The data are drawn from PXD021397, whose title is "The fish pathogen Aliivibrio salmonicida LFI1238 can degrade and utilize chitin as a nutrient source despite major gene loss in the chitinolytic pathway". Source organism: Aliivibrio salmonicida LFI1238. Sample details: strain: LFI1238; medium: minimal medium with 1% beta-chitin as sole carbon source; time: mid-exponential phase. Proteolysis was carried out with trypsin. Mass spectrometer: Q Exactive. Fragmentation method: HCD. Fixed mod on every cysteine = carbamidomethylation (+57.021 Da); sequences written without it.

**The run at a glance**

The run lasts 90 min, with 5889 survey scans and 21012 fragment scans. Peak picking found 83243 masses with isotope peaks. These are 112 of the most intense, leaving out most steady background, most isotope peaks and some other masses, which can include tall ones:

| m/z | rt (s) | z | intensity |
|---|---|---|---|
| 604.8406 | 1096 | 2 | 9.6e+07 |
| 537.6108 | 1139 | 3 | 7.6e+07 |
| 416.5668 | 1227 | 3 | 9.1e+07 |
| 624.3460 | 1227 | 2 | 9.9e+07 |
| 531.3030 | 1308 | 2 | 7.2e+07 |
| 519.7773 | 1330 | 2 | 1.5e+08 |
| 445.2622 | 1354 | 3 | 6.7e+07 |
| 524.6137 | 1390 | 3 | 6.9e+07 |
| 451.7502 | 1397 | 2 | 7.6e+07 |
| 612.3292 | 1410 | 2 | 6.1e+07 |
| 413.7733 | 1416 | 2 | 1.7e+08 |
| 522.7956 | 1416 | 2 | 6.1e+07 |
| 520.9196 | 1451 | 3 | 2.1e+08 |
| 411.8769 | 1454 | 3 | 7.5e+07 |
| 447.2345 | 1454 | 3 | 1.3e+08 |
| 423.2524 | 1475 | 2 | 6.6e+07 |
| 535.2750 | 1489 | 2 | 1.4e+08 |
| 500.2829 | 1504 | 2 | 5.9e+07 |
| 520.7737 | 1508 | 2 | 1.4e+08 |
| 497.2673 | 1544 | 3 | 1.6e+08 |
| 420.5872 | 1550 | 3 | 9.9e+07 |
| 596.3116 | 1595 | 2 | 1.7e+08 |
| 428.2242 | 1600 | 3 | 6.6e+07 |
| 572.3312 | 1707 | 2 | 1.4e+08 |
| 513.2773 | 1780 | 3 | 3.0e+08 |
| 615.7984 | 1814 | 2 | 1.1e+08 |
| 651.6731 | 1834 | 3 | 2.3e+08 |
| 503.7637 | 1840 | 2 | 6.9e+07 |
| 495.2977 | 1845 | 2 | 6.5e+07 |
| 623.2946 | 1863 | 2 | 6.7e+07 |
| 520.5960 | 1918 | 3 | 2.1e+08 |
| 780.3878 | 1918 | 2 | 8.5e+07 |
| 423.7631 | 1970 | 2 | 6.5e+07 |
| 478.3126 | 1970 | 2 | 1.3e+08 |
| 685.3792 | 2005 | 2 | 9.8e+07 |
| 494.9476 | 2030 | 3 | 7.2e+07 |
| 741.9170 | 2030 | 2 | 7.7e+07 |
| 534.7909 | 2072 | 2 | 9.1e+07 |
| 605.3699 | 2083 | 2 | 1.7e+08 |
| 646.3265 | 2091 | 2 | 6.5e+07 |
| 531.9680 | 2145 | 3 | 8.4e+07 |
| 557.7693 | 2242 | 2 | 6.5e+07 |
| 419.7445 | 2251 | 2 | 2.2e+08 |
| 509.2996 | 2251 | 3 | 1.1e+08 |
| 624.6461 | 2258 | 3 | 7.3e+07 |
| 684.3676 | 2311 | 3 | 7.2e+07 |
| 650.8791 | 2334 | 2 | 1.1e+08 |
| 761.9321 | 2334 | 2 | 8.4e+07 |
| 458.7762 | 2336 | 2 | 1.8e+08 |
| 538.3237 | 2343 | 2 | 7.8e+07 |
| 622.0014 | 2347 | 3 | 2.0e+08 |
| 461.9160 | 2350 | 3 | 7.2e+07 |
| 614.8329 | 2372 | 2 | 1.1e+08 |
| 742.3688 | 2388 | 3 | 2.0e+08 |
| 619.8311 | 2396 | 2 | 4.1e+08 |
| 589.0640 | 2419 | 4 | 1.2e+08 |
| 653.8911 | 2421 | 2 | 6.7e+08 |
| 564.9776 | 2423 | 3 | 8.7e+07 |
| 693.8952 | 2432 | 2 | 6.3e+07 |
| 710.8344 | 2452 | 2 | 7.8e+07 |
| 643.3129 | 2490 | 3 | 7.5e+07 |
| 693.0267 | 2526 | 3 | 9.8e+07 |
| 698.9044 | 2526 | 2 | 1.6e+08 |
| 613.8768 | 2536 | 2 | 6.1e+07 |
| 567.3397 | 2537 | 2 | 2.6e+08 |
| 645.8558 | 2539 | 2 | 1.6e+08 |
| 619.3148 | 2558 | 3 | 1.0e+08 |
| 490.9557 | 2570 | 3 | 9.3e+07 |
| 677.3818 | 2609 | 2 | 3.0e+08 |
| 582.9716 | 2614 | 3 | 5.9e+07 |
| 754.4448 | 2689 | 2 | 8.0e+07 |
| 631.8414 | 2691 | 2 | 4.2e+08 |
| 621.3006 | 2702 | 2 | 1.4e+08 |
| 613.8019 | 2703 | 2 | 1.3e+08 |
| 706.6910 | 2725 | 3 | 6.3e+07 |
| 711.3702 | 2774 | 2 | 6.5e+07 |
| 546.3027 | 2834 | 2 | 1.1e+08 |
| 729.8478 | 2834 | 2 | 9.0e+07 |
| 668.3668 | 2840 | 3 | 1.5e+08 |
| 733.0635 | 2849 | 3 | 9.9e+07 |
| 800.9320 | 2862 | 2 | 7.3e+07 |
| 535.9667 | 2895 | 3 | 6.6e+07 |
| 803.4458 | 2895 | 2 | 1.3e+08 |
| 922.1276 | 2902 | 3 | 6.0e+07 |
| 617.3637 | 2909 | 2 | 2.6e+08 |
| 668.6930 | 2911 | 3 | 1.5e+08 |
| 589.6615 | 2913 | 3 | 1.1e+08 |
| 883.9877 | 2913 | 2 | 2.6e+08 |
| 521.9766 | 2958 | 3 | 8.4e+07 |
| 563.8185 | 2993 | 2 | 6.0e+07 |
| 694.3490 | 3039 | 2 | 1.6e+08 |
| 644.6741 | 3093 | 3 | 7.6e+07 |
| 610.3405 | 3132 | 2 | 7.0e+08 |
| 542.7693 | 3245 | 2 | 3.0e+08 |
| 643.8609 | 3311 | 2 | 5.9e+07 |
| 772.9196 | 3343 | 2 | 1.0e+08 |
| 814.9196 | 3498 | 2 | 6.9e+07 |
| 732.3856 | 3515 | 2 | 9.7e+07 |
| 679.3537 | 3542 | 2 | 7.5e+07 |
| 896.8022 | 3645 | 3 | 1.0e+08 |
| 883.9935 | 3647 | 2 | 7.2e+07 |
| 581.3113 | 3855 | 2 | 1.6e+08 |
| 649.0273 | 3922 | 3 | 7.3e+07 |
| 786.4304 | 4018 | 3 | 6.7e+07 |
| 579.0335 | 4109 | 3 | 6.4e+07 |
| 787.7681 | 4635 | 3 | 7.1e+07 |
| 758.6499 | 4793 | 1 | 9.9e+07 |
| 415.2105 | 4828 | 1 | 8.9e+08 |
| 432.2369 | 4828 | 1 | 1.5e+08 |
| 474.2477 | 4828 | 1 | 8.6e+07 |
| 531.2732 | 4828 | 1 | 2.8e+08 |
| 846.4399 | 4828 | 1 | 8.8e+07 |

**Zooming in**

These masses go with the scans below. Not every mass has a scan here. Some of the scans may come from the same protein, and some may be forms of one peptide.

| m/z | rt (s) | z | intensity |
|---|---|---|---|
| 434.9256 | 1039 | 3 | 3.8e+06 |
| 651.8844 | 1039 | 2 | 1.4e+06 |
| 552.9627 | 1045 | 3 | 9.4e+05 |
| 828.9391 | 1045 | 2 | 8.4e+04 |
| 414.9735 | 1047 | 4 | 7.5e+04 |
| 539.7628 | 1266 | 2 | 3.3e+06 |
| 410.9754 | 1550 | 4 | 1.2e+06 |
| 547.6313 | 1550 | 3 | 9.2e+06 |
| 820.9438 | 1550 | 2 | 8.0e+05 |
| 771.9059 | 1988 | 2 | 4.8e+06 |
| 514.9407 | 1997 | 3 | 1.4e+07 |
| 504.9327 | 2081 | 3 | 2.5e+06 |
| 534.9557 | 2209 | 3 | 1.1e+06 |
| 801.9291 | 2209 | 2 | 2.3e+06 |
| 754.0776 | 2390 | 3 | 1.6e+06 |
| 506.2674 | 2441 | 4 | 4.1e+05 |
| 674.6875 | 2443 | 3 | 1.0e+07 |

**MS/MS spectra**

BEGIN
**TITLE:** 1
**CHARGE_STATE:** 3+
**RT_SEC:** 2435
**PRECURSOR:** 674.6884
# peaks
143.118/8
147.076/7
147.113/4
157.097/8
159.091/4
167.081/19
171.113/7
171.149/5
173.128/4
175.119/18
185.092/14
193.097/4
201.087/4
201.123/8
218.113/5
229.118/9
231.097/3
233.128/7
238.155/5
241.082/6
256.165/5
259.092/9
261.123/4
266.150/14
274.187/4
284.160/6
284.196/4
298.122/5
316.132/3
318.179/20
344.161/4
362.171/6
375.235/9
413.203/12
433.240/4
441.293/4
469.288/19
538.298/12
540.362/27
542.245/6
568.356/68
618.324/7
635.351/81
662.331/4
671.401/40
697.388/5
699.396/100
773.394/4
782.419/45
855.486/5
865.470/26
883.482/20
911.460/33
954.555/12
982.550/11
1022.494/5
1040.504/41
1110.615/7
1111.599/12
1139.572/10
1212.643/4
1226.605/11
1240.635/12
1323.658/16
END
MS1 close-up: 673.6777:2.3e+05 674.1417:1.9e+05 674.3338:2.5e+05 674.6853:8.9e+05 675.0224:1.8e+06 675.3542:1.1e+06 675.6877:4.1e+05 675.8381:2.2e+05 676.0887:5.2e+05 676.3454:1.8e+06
Suggested sequence: RGIAAVMPSVEEFPYTVR (near certain, 99%)
Assigned peaks:
ion	m/z
int. GI-28	143.118
int. PS-28	157.097
int. PS-18	167.081
int. GI	171.113
int. TV-28	173.128
y1	175.119
int. PS	185.092
int. TV	201.123
int. VE	229.118
int. EE-28	231.097
int. PY-28	233.128
int. EE-18	241.082
int. IAA	256.165
int. EE	259.092
int. PY	261.123
int. PSV-18	266.150
y2	274.187
int. PSV	284.160
int. MPS-18	298.122
int. MPS	316.132
y5^2	318.179
int. PYT-18	344.161
int. PYT	362.171
y3	375.235
int. PSVE	413.203
b9-18^2	433.240
a5	441.293
b5	469.288
y4	538.298
a6	540.362
int. PSVEE	542.245
b6	568.356
y5-17	618.324
y5	635.351
y11^2	662.331
a7	671.401
b7	699.396
y6	782.419
a9	855.486
b9-18	865.470
b9	883.482
y7	911.460
a10	954.555
b10	982.550
y8-18	1022.494
y8	1040.504
b11	1111.599
y9	1139.572
a12	1212.643
y10	1226.605
b12	1240.635
y11	1323.658

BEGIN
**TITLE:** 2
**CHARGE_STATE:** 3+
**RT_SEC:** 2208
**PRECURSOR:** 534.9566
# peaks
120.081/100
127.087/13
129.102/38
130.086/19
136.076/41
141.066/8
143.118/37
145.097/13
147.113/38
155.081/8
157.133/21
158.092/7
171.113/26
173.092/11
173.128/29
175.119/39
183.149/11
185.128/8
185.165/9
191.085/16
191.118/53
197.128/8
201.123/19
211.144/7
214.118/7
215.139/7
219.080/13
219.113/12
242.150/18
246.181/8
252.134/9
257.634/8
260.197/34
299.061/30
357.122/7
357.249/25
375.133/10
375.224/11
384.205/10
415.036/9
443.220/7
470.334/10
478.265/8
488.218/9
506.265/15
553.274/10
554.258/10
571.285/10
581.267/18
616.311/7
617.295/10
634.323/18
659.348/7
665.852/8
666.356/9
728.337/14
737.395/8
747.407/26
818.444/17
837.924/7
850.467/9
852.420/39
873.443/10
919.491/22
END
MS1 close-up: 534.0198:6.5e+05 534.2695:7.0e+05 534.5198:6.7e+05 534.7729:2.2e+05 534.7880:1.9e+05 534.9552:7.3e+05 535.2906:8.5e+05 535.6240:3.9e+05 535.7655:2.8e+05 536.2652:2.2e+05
Suggested sequence: VAGTNAGITALQMDIK (near certain, 99%)
Assigned peaks:
ion	m/z
y1-18	129.102
y1-17	130.086
a2	143.118
y1	147.113
b2	171.113
int. AGI	242.150
y2	260.197
int. QMD	375.133
y3	375.224
b5	443.220
int. LQMD	488.218
y4	506.265
b7-18	553.274
b7-17	554.258
b7	571.285
y5-18	616.311
y5-17	617.295
y5	634.323
b8-18	666.356
y6	747.407
y7	818.444
y8	919.491

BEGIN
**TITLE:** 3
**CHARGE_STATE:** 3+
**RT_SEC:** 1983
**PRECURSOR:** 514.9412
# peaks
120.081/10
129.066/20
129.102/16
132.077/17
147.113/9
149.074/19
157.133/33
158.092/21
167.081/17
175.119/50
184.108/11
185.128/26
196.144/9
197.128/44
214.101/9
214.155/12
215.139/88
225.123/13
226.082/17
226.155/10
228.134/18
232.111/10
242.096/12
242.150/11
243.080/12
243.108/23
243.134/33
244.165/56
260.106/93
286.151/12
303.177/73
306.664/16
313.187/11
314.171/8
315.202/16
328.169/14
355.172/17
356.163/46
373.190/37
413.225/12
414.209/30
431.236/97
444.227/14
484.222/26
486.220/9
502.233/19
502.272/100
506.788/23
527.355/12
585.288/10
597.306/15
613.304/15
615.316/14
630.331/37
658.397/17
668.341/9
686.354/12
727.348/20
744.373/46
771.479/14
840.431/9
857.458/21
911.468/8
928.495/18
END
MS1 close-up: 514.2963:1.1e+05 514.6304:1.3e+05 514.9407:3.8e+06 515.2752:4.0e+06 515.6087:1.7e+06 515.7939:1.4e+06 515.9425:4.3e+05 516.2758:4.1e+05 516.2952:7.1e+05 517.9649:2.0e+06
Suggested sequence: EIMQIALNQAQGAR (near certain, 99%)
Assigned peaks:
ion	m/z
int. GA	129.066
int. IA-28	157.133
y1-17	158.092
y1	175.119
int. IA	185.128
int. QI-28	214.155
a2	215.139
b2-18	225.123
int. LN	228.134
int. QI	242.150
int. NQ	243.108
b2	243.134
y3-17	286.151
y3	303.177
int. QIA	313.187
b3-18	356.163
y4-18	413.225
y4-17	414.209
y4	431.236
int. MQIA	444.227
b4-18	484.222
b4	502.233
y5	502.272
b5-18	597.306
y6-17	613.304
b5	615.316
y6	630.331
b6-18	668.341
b6	686.354
y7-17	727.348
y7	744.373
y8-17	840.431
y8	857.458
y9-17	911.468
y9	928.495
Probably co-isolated: QMIMVLAPK, charge 2, m/z 515.79; its peaks: y1 147.113, y2 244.165, b2 260.106, y3 315.202, b3 373.190, y5 527.355, y6 658.397, y7 771.479

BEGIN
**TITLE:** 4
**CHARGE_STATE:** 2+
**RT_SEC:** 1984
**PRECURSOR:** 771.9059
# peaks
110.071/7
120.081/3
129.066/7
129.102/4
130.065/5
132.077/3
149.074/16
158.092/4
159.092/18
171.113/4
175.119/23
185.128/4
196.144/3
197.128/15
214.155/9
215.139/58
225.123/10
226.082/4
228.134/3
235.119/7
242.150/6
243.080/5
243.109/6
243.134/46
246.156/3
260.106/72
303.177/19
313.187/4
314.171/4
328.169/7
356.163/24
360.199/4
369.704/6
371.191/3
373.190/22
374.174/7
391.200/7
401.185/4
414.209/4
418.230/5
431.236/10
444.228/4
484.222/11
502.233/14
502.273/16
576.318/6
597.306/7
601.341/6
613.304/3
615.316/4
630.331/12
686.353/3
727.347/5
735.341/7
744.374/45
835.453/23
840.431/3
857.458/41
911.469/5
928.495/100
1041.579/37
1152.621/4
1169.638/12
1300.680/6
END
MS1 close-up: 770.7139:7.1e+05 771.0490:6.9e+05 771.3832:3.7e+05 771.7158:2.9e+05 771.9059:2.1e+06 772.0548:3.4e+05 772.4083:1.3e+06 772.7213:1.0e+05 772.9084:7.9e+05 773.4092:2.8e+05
The same neutral mass as scan 3, in a different charge state and at about the same time. Shared peaks include scan 3's y1, y3, y4, y5, y6, y7, y8 and y9.
Suggested sequence: EIMQIALNQAQGAR (near certain, 99%)
Assigned peaks:
ion	m/z
int. GA	129.066
y1-17	158.092
y1	175.119
int. IA	185.128
int. QI-28	214.155
a2	215.139
b2-18	225.123
int. LN	228.134
int. QI	242.150
int. NQ	243.109
b2	243.134
y2	246.156
int. MQ	260.106
y3	303.177
int. QIA	313.187
b3-18	356.163
int. IMQ	373.190
b3	374.174
y4-17	414.209
y4	431.236
int. MQIA	444.228
b4-18	484.222
b4	502.233
y5	502.273
b5-18	597.306
y6-17	613.304
b5	615.316
y6	630.331
b6	686.353
y7-17	727.347
y7	744.374
y8-17	840.431
y8	857.458
y9-17	911.469
y9	928.495
y10	1041.579
y11-17	1152.621
y11	1169.638
y12	1300.680

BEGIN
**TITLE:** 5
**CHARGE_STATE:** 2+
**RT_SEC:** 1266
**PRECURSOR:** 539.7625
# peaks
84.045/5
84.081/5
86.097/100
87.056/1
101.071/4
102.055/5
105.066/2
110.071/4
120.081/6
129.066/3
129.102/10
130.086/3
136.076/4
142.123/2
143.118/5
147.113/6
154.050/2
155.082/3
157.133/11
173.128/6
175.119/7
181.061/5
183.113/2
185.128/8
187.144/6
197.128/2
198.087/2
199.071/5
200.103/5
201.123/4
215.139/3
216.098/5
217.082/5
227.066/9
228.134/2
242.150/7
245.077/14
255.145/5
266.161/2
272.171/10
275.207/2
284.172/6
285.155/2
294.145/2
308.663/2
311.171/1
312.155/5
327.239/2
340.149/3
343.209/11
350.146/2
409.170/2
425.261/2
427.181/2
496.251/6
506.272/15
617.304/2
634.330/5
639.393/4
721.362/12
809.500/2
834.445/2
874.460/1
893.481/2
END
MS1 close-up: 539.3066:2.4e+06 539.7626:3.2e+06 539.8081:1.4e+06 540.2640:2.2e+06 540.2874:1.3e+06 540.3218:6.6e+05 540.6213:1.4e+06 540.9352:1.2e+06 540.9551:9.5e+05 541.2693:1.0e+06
Suggested sequence: EDISQYAPR (near certain, 99%)
Assigned peaks:
ion	m/z
imm. E-18	84.045
imm. L/I	86.097
imm. Q	101.071
a1	102.055
imm. Y	136.076
int. IS-28	173.128
y1	175.119
int. IS-18	183.113
int. SQ-18	198.087
int. IS	201.123
int. SQ	216.098
a2	217.082
b2-18	227.066
b2	245.077
y2-17	255.145
y2	272.171
b3-18	340.149
y3	343.209
b4-18	427.181
y4	506.272
y5-17	617.304
y5	634.330
y6	721.362
y7	834.445

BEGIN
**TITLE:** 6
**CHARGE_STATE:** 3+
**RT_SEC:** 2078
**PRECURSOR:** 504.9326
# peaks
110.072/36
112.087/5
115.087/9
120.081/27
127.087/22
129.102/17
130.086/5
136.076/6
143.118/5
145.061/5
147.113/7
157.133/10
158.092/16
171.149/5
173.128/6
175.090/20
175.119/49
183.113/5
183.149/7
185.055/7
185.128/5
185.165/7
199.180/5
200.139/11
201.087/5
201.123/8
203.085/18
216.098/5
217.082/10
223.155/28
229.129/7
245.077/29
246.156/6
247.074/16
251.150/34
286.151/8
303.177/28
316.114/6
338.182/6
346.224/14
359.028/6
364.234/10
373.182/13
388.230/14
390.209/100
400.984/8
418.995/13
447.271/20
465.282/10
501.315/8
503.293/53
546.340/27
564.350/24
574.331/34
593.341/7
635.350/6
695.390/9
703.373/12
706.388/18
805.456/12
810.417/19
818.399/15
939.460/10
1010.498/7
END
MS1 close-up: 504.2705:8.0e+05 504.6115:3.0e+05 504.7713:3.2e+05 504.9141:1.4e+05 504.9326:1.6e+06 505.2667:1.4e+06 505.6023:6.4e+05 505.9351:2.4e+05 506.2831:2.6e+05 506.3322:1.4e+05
Suggested sequence: HILTVMDEAISGAR (near certain, 99%)
Assigned peaks:
ion	m/z
imm. H	110.072
imm. R-17	112.087
int. SG	145.061
int. AI-28	157.133
y1-17	158.092
int. TV-28	173.128
y1	175.119
int. TV-18	183.113
int. AI	185.128
int. EA	201.087
int. TV	201.123
int. SGA	216.098
int. DE-28	217.082
a2	223.155
y2-17	229.129
int. DE	245.077
y2	246.156
int. MD	247.074
b2	251.150
y3-17	286.151
y3	303.177
int. DEA	316.114
b3-18	346.224
b3	364.234
y4-17	373.182
y4	390.209
b4-18	447.271
b4	465.282
y5	503.293
b5-18	546.340
b5	564.350
y6	574.331
b6	695.390
y7	703.373
b7	810.417
y8	818.399
b8	939.460
b9	1010.498

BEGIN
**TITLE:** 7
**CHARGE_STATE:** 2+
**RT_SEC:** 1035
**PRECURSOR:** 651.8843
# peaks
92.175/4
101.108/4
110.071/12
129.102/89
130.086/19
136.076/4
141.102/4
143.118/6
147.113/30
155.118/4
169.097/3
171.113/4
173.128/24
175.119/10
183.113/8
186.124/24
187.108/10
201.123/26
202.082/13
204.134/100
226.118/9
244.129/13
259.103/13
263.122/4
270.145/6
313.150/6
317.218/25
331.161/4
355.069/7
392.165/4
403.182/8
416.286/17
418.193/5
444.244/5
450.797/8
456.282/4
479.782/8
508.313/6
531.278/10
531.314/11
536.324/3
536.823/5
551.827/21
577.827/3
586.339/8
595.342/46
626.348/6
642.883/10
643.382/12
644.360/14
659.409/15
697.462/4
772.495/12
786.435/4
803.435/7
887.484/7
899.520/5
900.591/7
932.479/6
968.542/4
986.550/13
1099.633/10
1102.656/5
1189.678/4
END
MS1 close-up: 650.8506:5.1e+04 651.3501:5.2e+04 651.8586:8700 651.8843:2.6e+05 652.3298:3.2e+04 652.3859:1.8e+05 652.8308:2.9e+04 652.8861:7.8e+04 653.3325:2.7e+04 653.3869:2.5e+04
Suggested sequence: ISSDKIKDVIGK (near certain, 99%)
Assigned peaks:
ion	m/z
imm. K	101.108
y1-18	129.102
y1-17	130.086
int. IG-28	143.118
y1	147.113
int. IG	171.113
a2	173.128
b2-18	183.113
y2-18	186.124
y2-17	187.108
b2	201.123
y2	204.134
int. DK	244.129
b3-18	270.145
int. SDK-18	313.150
y3	317.218
int. SDK	331.161
b4	403.182
y4	416.286
int. SSDK	418.193
b8^2	444.244
y8^2	450.797
int. IKDV	456.282
y9^2	508.313
b5	531.278
y5	531.314
y10^2	551.827
y11-18^2	586.339
y11^2	595.342
b6-18	626.348
precursor-18^2	642.883
precursor-18^2 isotope	643.382
b6	644.360
y6	659.409
y7	772.495
b8	887.484
y8	900.591
b9-18	968.542
b9	986.550
b10	1099.633
y10	1102.656
y11	1189.678

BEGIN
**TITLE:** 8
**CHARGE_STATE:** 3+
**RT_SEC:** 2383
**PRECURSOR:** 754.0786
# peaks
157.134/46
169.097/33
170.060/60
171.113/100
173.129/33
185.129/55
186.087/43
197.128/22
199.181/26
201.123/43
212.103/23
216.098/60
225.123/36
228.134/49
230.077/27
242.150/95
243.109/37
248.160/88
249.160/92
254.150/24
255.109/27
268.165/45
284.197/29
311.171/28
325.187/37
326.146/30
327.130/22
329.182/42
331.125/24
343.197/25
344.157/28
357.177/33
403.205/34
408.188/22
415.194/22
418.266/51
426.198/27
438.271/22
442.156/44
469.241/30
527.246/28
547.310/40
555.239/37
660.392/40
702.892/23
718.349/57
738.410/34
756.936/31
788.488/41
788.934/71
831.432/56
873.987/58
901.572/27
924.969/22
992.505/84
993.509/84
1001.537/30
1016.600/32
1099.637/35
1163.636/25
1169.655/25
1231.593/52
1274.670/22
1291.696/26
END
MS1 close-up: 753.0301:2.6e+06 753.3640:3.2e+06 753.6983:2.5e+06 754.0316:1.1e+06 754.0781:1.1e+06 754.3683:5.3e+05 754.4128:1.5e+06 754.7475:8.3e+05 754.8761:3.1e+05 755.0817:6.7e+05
Compared with scan 2, the neutral mass is about 657.37 Da heavier. Recurring here: that scan's b2. Shifted by that mass: scan 2's y4 to 1163.636 (y10 here), y5 to 1291.696 (y11 here).
Suggested sequence: VAGTNAGITALQM[+15.9949]DIKIEGITK (near certain, 99%)
Assigned peaks:
ion	m/z
b2	171.113
y4-17^2	201.123
b3	228.134
int. AGI	242.150
int. NAG	243.109
y2	248.160
b4-18	311.171
b4	329.182
int. AGIT	343.197
int. AGTN	344.157
y4	418.266
b5-17	426.198
y5	547.310
y6	660.392
y12^2	702.892
y13^2	738.410
y14-64^2	756.936
y7	788.488
y14^2	788.934
y16^2	873.987
y8	901.572
y9	1016.600
y10-64	1099.637
y10	1163.636
y11-17	1274.670
y11	1291.696

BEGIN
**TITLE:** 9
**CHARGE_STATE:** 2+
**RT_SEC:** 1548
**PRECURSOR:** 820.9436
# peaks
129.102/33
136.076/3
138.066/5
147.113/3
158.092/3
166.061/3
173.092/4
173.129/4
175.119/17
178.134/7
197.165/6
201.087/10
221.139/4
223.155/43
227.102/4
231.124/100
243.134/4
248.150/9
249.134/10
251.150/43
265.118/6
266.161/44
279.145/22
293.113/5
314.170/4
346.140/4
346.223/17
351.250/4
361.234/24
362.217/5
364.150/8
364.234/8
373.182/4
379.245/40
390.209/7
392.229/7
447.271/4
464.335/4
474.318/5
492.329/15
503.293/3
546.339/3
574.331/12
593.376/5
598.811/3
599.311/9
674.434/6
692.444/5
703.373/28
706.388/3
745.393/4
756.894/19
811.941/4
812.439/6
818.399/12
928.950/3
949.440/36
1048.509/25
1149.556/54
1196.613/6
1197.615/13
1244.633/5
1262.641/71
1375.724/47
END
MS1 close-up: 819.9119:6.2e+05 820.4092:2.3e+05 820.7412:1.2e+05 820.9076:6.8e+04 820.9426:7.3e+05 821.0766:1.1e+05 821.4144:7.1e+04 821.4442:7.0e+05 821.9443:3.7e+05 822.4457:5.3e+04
Against scan 6, the neutral mass is about 128.10 Da heavier. The peaks in common include scan 6's y1, y4, y5, y6, y7 and y8. Moved by the same mass: that scan's b2 to 379.245 (b3 here), b3 to 492.329 (b4 here), b4 to 593.376 (b5 here), b5 to 692.444 (b6 here).
Suggested sequence: KHILTVMDEAISGAR (near certain, 99%)
Assigned peaks:
ion	m/z
y1-17	158.092
int. EA-28	173.092
y1	175.119
int. EA	201.087
int. HI-28	223.155
b2-18	248.150
b2-17	249.134
int. HI	251.150
b2	266.161
int. EAI	314.170
int. VMD	346.140
a3	351.250
b3-18	361.234
b3-17	362.217
int. HIL	364.234
y4-17	373.182
b3	379.245
y4	390.209
a4	464.335
b4-18	474.318
b4	492.329
y5	503.293
y6	574.331
b5	593.376
b6-18	674.434
b6	692.444
y7	703.373
y14^2	756.894
precursor-18^2	811.941
precursor-18^2 isotope	812.439
y8	818.399
y9	949.440
y10	1048.509
y11	1149.556
y12-18	1244.633
y12	1262.641
y13	1375.724

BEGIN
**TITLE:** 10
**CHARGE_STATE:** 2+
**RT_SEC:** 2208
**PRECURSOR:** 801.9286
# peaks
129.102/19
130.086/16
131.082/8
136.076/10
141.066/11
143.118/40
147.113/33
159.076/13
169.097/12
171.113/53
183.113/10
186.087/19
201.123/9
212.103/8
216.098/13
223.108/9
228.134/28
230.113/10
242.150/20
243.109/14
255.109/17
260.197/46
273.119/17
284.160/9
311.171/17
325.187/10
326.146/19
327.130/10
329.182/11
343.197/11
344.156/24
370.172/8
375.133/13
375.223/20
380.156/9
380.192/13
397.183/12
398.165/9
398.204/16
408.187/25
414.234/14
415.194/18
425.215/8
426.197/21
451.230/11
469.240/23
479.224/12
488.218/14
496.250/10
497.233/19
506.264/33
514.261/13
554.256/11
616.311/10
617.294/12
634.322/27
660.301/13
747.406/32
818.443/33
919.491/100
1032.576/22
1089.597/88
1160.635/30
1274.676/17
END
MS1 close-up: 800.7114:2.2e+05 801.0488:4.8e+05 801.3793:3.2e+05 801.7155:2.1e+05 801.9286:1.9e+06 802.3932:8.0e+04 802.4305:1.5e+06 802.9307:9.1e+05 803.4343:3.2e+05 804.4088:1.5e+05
Same neutral mass as scan 2, in a different charge state and at about the same time. Recurring here: scan 2's y1, y2, y3, y4, y5, y6, y7 and y8.
Suggested sequence: VAGTNAGITALQMDIK (near certain, 99%)
Assigned peaks:
ion	m/z
y1-18	129.102
y1-17	130.086
int. GT-28	131.082
int. GT-18	141.066
a2	143.118
y1	147.113
int. GT	159.076
b2	171.113
int. NA	186.087
int. AGT-18	212.103
int. TN	216.098
b3	228.134
int. AGT	230.113
int. LQ	242.150
int. NAG	243.109
int. GTN-18	255.109
y2	260.197
int. GTN	273.119
b4-18	311.171
b4	329.182
int. AGIT	343.197
int. AGTN	344.156
int. QMD	375.133
y3	375.223
int. TALQ	414.234
b5-18	425.215
b5-17	426.197
int. LQMD	488.218
b6-18	496.250
b6-17	497.233
y4	506.264
b6	514.261
b7-17	554.256
y5-18	616.311
y5-17	617.294
y5	634.322
y6	747.406
y7	818.443
y8	919.491
y9	1032.576
y10	1089.597
y11	1160.635
y12	1274.676

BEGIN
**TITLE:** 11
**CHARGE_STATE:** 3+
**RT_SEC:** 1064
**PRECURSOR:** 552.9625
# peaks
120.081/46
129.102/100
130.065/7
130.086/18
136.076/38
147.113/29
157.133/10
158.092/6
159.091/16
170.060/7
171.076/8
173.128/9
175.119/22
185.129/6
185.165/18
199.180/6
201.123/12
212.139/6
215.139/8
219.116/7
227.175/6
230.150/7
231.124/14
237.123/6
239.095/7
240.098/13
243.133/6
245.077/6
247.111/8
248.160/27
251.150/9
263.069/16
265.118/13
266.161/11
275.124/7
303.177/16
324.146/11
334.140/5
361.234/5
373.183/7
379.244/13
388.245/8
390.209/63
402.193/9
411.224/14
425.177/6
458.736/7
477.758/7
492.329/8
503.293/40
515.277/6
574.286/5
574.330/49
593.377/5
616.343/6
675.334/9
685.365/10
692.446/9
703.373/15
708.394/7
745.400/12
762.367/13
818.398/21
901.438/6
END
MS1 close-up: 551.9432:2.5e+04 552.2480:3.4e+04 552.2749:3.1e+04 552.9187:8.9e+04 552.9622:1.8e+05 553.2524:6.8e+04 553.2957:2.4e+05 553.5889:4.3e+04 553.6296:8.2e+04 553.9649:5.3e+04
Compared with scan 9, the neutral mass is about 15.99 Da heavier. Shared peaks include that scan's b5, b6, y1, y4, y5, y6, y7 and y8.
Suggested sequence: KHILTVM[+15.9949]DEAISGAR (near certain, 99%)
Assigned peaks:
ion	m/z
y1-17	158.092
y1	175.119
b2	266.161
y3	303.177
b3-18	361.234
y4-17	373.183
b3	379.244
y4	390.209
b8^2	477.758
b4	492.329
y5	503.293
y6	574.330
b5	593.377
y7-18	685.365
b6	692.446
y7	703.373
y8	818.398
y9-64	901.438

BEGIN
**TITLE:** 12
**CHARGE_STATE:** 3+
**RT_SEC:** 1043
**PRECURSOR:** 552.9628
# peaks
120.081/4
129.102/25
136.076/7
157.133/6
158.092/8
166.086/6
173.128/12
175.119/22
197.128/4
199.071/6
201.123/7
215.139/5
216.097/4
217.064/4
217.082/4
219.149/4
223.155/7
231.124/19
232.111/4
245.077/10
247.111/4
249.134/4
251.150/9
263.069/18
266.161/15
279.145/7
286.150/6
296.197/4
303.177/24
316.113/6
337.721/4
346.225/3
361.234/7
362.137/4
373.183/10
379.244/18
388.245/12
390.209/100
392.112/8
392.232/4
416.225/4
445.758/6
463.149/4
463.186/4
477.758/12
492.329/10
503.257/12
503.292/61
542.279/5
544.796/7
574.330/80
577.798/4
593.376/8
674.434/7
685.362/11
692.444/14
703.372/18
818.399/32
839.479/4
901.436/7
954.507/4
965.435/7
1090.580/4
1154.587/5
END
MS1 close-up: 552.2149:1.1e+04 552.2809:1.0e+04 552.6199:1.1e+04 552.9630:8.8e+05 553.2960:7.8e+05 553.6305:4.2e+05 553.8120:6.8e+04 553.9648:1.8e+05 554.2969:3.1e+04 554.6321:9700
The same precursor as scan 11 and at about the same time. The peaks in common include that scan's b8^2, y1, y3, y4, y5, y6, y7 and y8.
Suggested sequence: KHILTVM[+15.9949]DEAISGAR (near certain, 99%)
Assigned peaks:
ion	m/z
y1-17	158.092
int. TV-28	173.128
y1	175.119
int. LT-18	197.128
int. TV	201.123
int. LT	215.139
int. SGA	216.097
int. DE-28	217.082
int. HI-28	223.155
int. DE	245.077
int. VM[+15.9949]	247.111
b2-17	249.134
int. HI	251.150
int. M[+15.9949]D	263.069
b2	266.161
y3-17	286.150
y3	303.177
int. DEA	316.113
b6-18^2	337.721
b3-18	361.234
int. VM[+15.9949]D	362.137
y4-17	373.183
b3	379.244
y4	390.209
int. M[+15.9949]DE	392.112
int. M[+15.9949]DEA	463.149
int. TVM[+15.9949]D	463.186
b8^2	477.758
b4	492.329
y5	503.292
b9^2	542.279
y6	574.330
b10^2	577.798
b5	593.376
b6-18	674.434
y7-18	685.362
b6	692.444
y7	703.372
y8	818.399
b7	839.479
y9-64	901.436
b8	954.507
y9	965.435
b10	1154.587

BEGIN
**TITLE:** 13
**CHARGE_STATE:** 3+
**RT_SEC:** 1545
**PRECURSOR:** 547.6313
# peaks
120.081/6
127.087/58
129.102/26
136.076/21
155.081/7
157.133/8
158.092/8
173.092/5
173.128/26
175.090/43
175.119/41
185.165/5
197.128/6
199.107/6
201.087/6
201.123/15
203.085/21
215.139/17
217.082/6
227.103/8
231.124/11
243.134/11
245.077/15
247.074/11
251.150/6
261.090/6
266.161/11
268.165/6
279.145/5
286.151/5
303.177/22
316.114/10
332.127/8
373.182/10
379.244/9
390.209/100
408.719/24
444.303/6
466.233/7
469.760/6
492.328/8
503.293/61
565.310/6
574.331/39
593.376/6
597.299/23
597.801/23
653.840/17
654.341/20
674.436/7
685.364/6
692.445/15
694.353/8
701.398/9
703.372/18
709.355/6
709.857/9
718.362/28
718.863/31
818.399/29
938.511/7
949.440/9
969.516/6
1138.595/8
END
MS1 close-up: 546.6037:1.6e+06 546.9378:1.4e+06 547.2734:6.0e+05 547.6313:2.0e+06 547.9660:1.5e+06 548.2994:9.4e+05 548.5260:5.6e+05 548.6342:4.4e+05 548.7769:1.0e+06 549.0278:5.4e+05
The same neutral mass as scan 9, in a different charge state and at about the same time. Shared peaks include scan 9's b6, y1, y4, y5, y6, y7, y8 and y9.
Suggested sequence: KHILTVMDEAISGAR (near certain, 99%)
Assigned peaks:
ion	m/z
y1-17	158.092
int. EA-28	173.092
int. TV-28	173.128
y1	175.119
int. LT-18	197.128
int. EA	201.087
int. TV	201.123
int. LT	215.139
int. DE-28	217.082
int. DE	245.077
int. MD	247.074
int. HI	251.150
b2	266.161
y3-17	286.151
y3	303.177
int. DEA	316.114
y4-17	373.182
b3	379.244
y4	390.209
b8^2	469.760
b4	492.328
y5	503.293
y6	574.331
b5	593.376
b6-18	674.436
y7-18	685.364
b6	692.445
y7	703.372
y8	818.399
b8	938.511
y9	949.440
b10	1138.595

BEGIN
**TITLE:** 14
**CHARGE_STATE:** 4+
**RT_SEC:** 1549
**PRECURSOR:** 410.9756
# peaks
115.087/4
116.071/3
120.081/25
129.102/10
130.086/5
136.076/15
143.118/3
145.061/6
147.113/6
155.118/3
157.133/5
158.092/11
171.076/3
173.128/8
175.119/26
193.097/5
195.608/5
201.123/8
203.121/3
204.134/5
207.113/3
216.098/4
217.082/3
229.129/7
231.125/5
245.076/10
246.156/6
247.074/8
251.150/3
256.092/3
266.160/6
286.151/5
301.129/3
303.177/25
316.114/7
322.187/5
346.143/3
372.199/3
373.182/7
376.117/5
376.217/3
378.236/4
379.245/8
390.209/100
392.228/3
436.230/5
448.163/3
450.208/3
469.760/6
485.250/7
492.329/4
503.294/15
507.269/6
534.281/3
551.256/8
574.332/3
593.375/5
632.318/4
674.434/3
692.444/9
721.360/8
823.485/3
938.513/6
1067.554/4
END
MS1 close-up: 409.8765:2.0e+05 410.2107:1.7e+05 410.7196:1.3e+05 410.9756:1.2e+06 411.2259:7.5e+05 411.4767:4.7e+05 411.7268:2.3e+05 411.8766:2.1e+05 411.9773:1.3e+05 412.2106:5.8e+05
The same neutral mass as scan 9, in a different charge state and at about the same time. The peaks in common include that scan's b3, b4, b5, b6, y1, y4, y5 and y6.
Suggested sequence: KHILTVMDEAISGAR (near certain, 99%)
Assigned peaks:
ion	m/z
int. SG	145.061
y1-17	158.092
int. TV-28	173.128
y1	175.119
y4^2	195.608
int. TV	201.123
int. SGA	216.098
int. DE-28	217.082
y2-17	229.129
int. DE	245.076
y2	246.156
int. MD	247.074
int. HI	251.150
b2	266.160
y3-17	286.151
y3	303.177
int. DEA	316.114
int. VMD	346.143
y4-18	372.199
y4-17	373.182
int. MDE	376.117
b3	379.245
y4	390.209
b8^2	469.760
b4	492.329
y5	503.294
b9^2	534.281
y6	574.332
b5	593.375
b6-18	674.434
b6	692.444
b7	823.485
b8	938.513
b9	1067.554

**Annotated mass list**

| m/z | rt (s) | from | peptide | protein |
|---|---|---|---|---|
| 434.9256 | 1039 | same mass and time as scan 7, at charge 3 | ISSDKIKDVIGK | pnp |
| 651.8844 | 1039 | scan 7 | ISSDKIKDVIGK | pnp |
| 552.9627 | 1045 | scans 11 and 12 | KHILTVM[+15.9949]DEAISGAR | pnp |
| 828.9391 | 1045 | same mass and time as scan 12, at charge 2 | KHILTVM[+15.9949]DEAISGAR | pnp |
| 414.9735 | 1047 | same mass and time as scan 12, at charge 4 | KHILTVM[+15.9949]DEAISGAR | pnp |
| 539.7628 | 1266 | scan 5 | EDISQYAPR | pnp |
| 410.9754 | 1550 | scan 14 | KHILTVMDEAISGAR | pnp |
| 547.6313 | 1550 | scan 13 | KHILTVMDEAISGAR | pnp |
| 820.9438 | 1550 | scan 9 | KHILTVMDEAISGAR | pnp |
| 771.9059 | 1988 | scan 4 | EIMQIALNQAQGAR | pnp |
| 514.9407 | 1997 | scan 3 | EIMQIALNQAQGAR | pnp |
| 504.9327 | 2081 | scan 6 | HILTVMDEAISGAR | pnp |
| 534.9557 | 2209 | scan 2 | VAGTNAGITALQMDIK | pnp |
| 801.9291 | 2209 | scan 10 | VAGTNAGITALQMDIK | pnp |
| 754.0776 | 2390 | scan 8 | VAGTNAGITALQM[+15.9949]DIKIEGITK | pnp |
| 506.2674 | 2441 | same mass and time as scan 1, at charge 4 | RGIAAVMPSVEEFPYTVR | pnp |
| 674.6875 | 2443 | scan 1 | RGIAAVMPSVEEFPYTVR | pnp |

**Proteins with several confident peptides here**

- Scans 1, 2, 3, 4, 5, 6, 7, 8, 9, 10, 11, 12, 13 and 14: 8 peptides of Polyribonucleotide nucleotidyltransferase (pnp, B6ENE6). These scans cover residues 410-427, 496-555 and 561-572 of its 709 residues.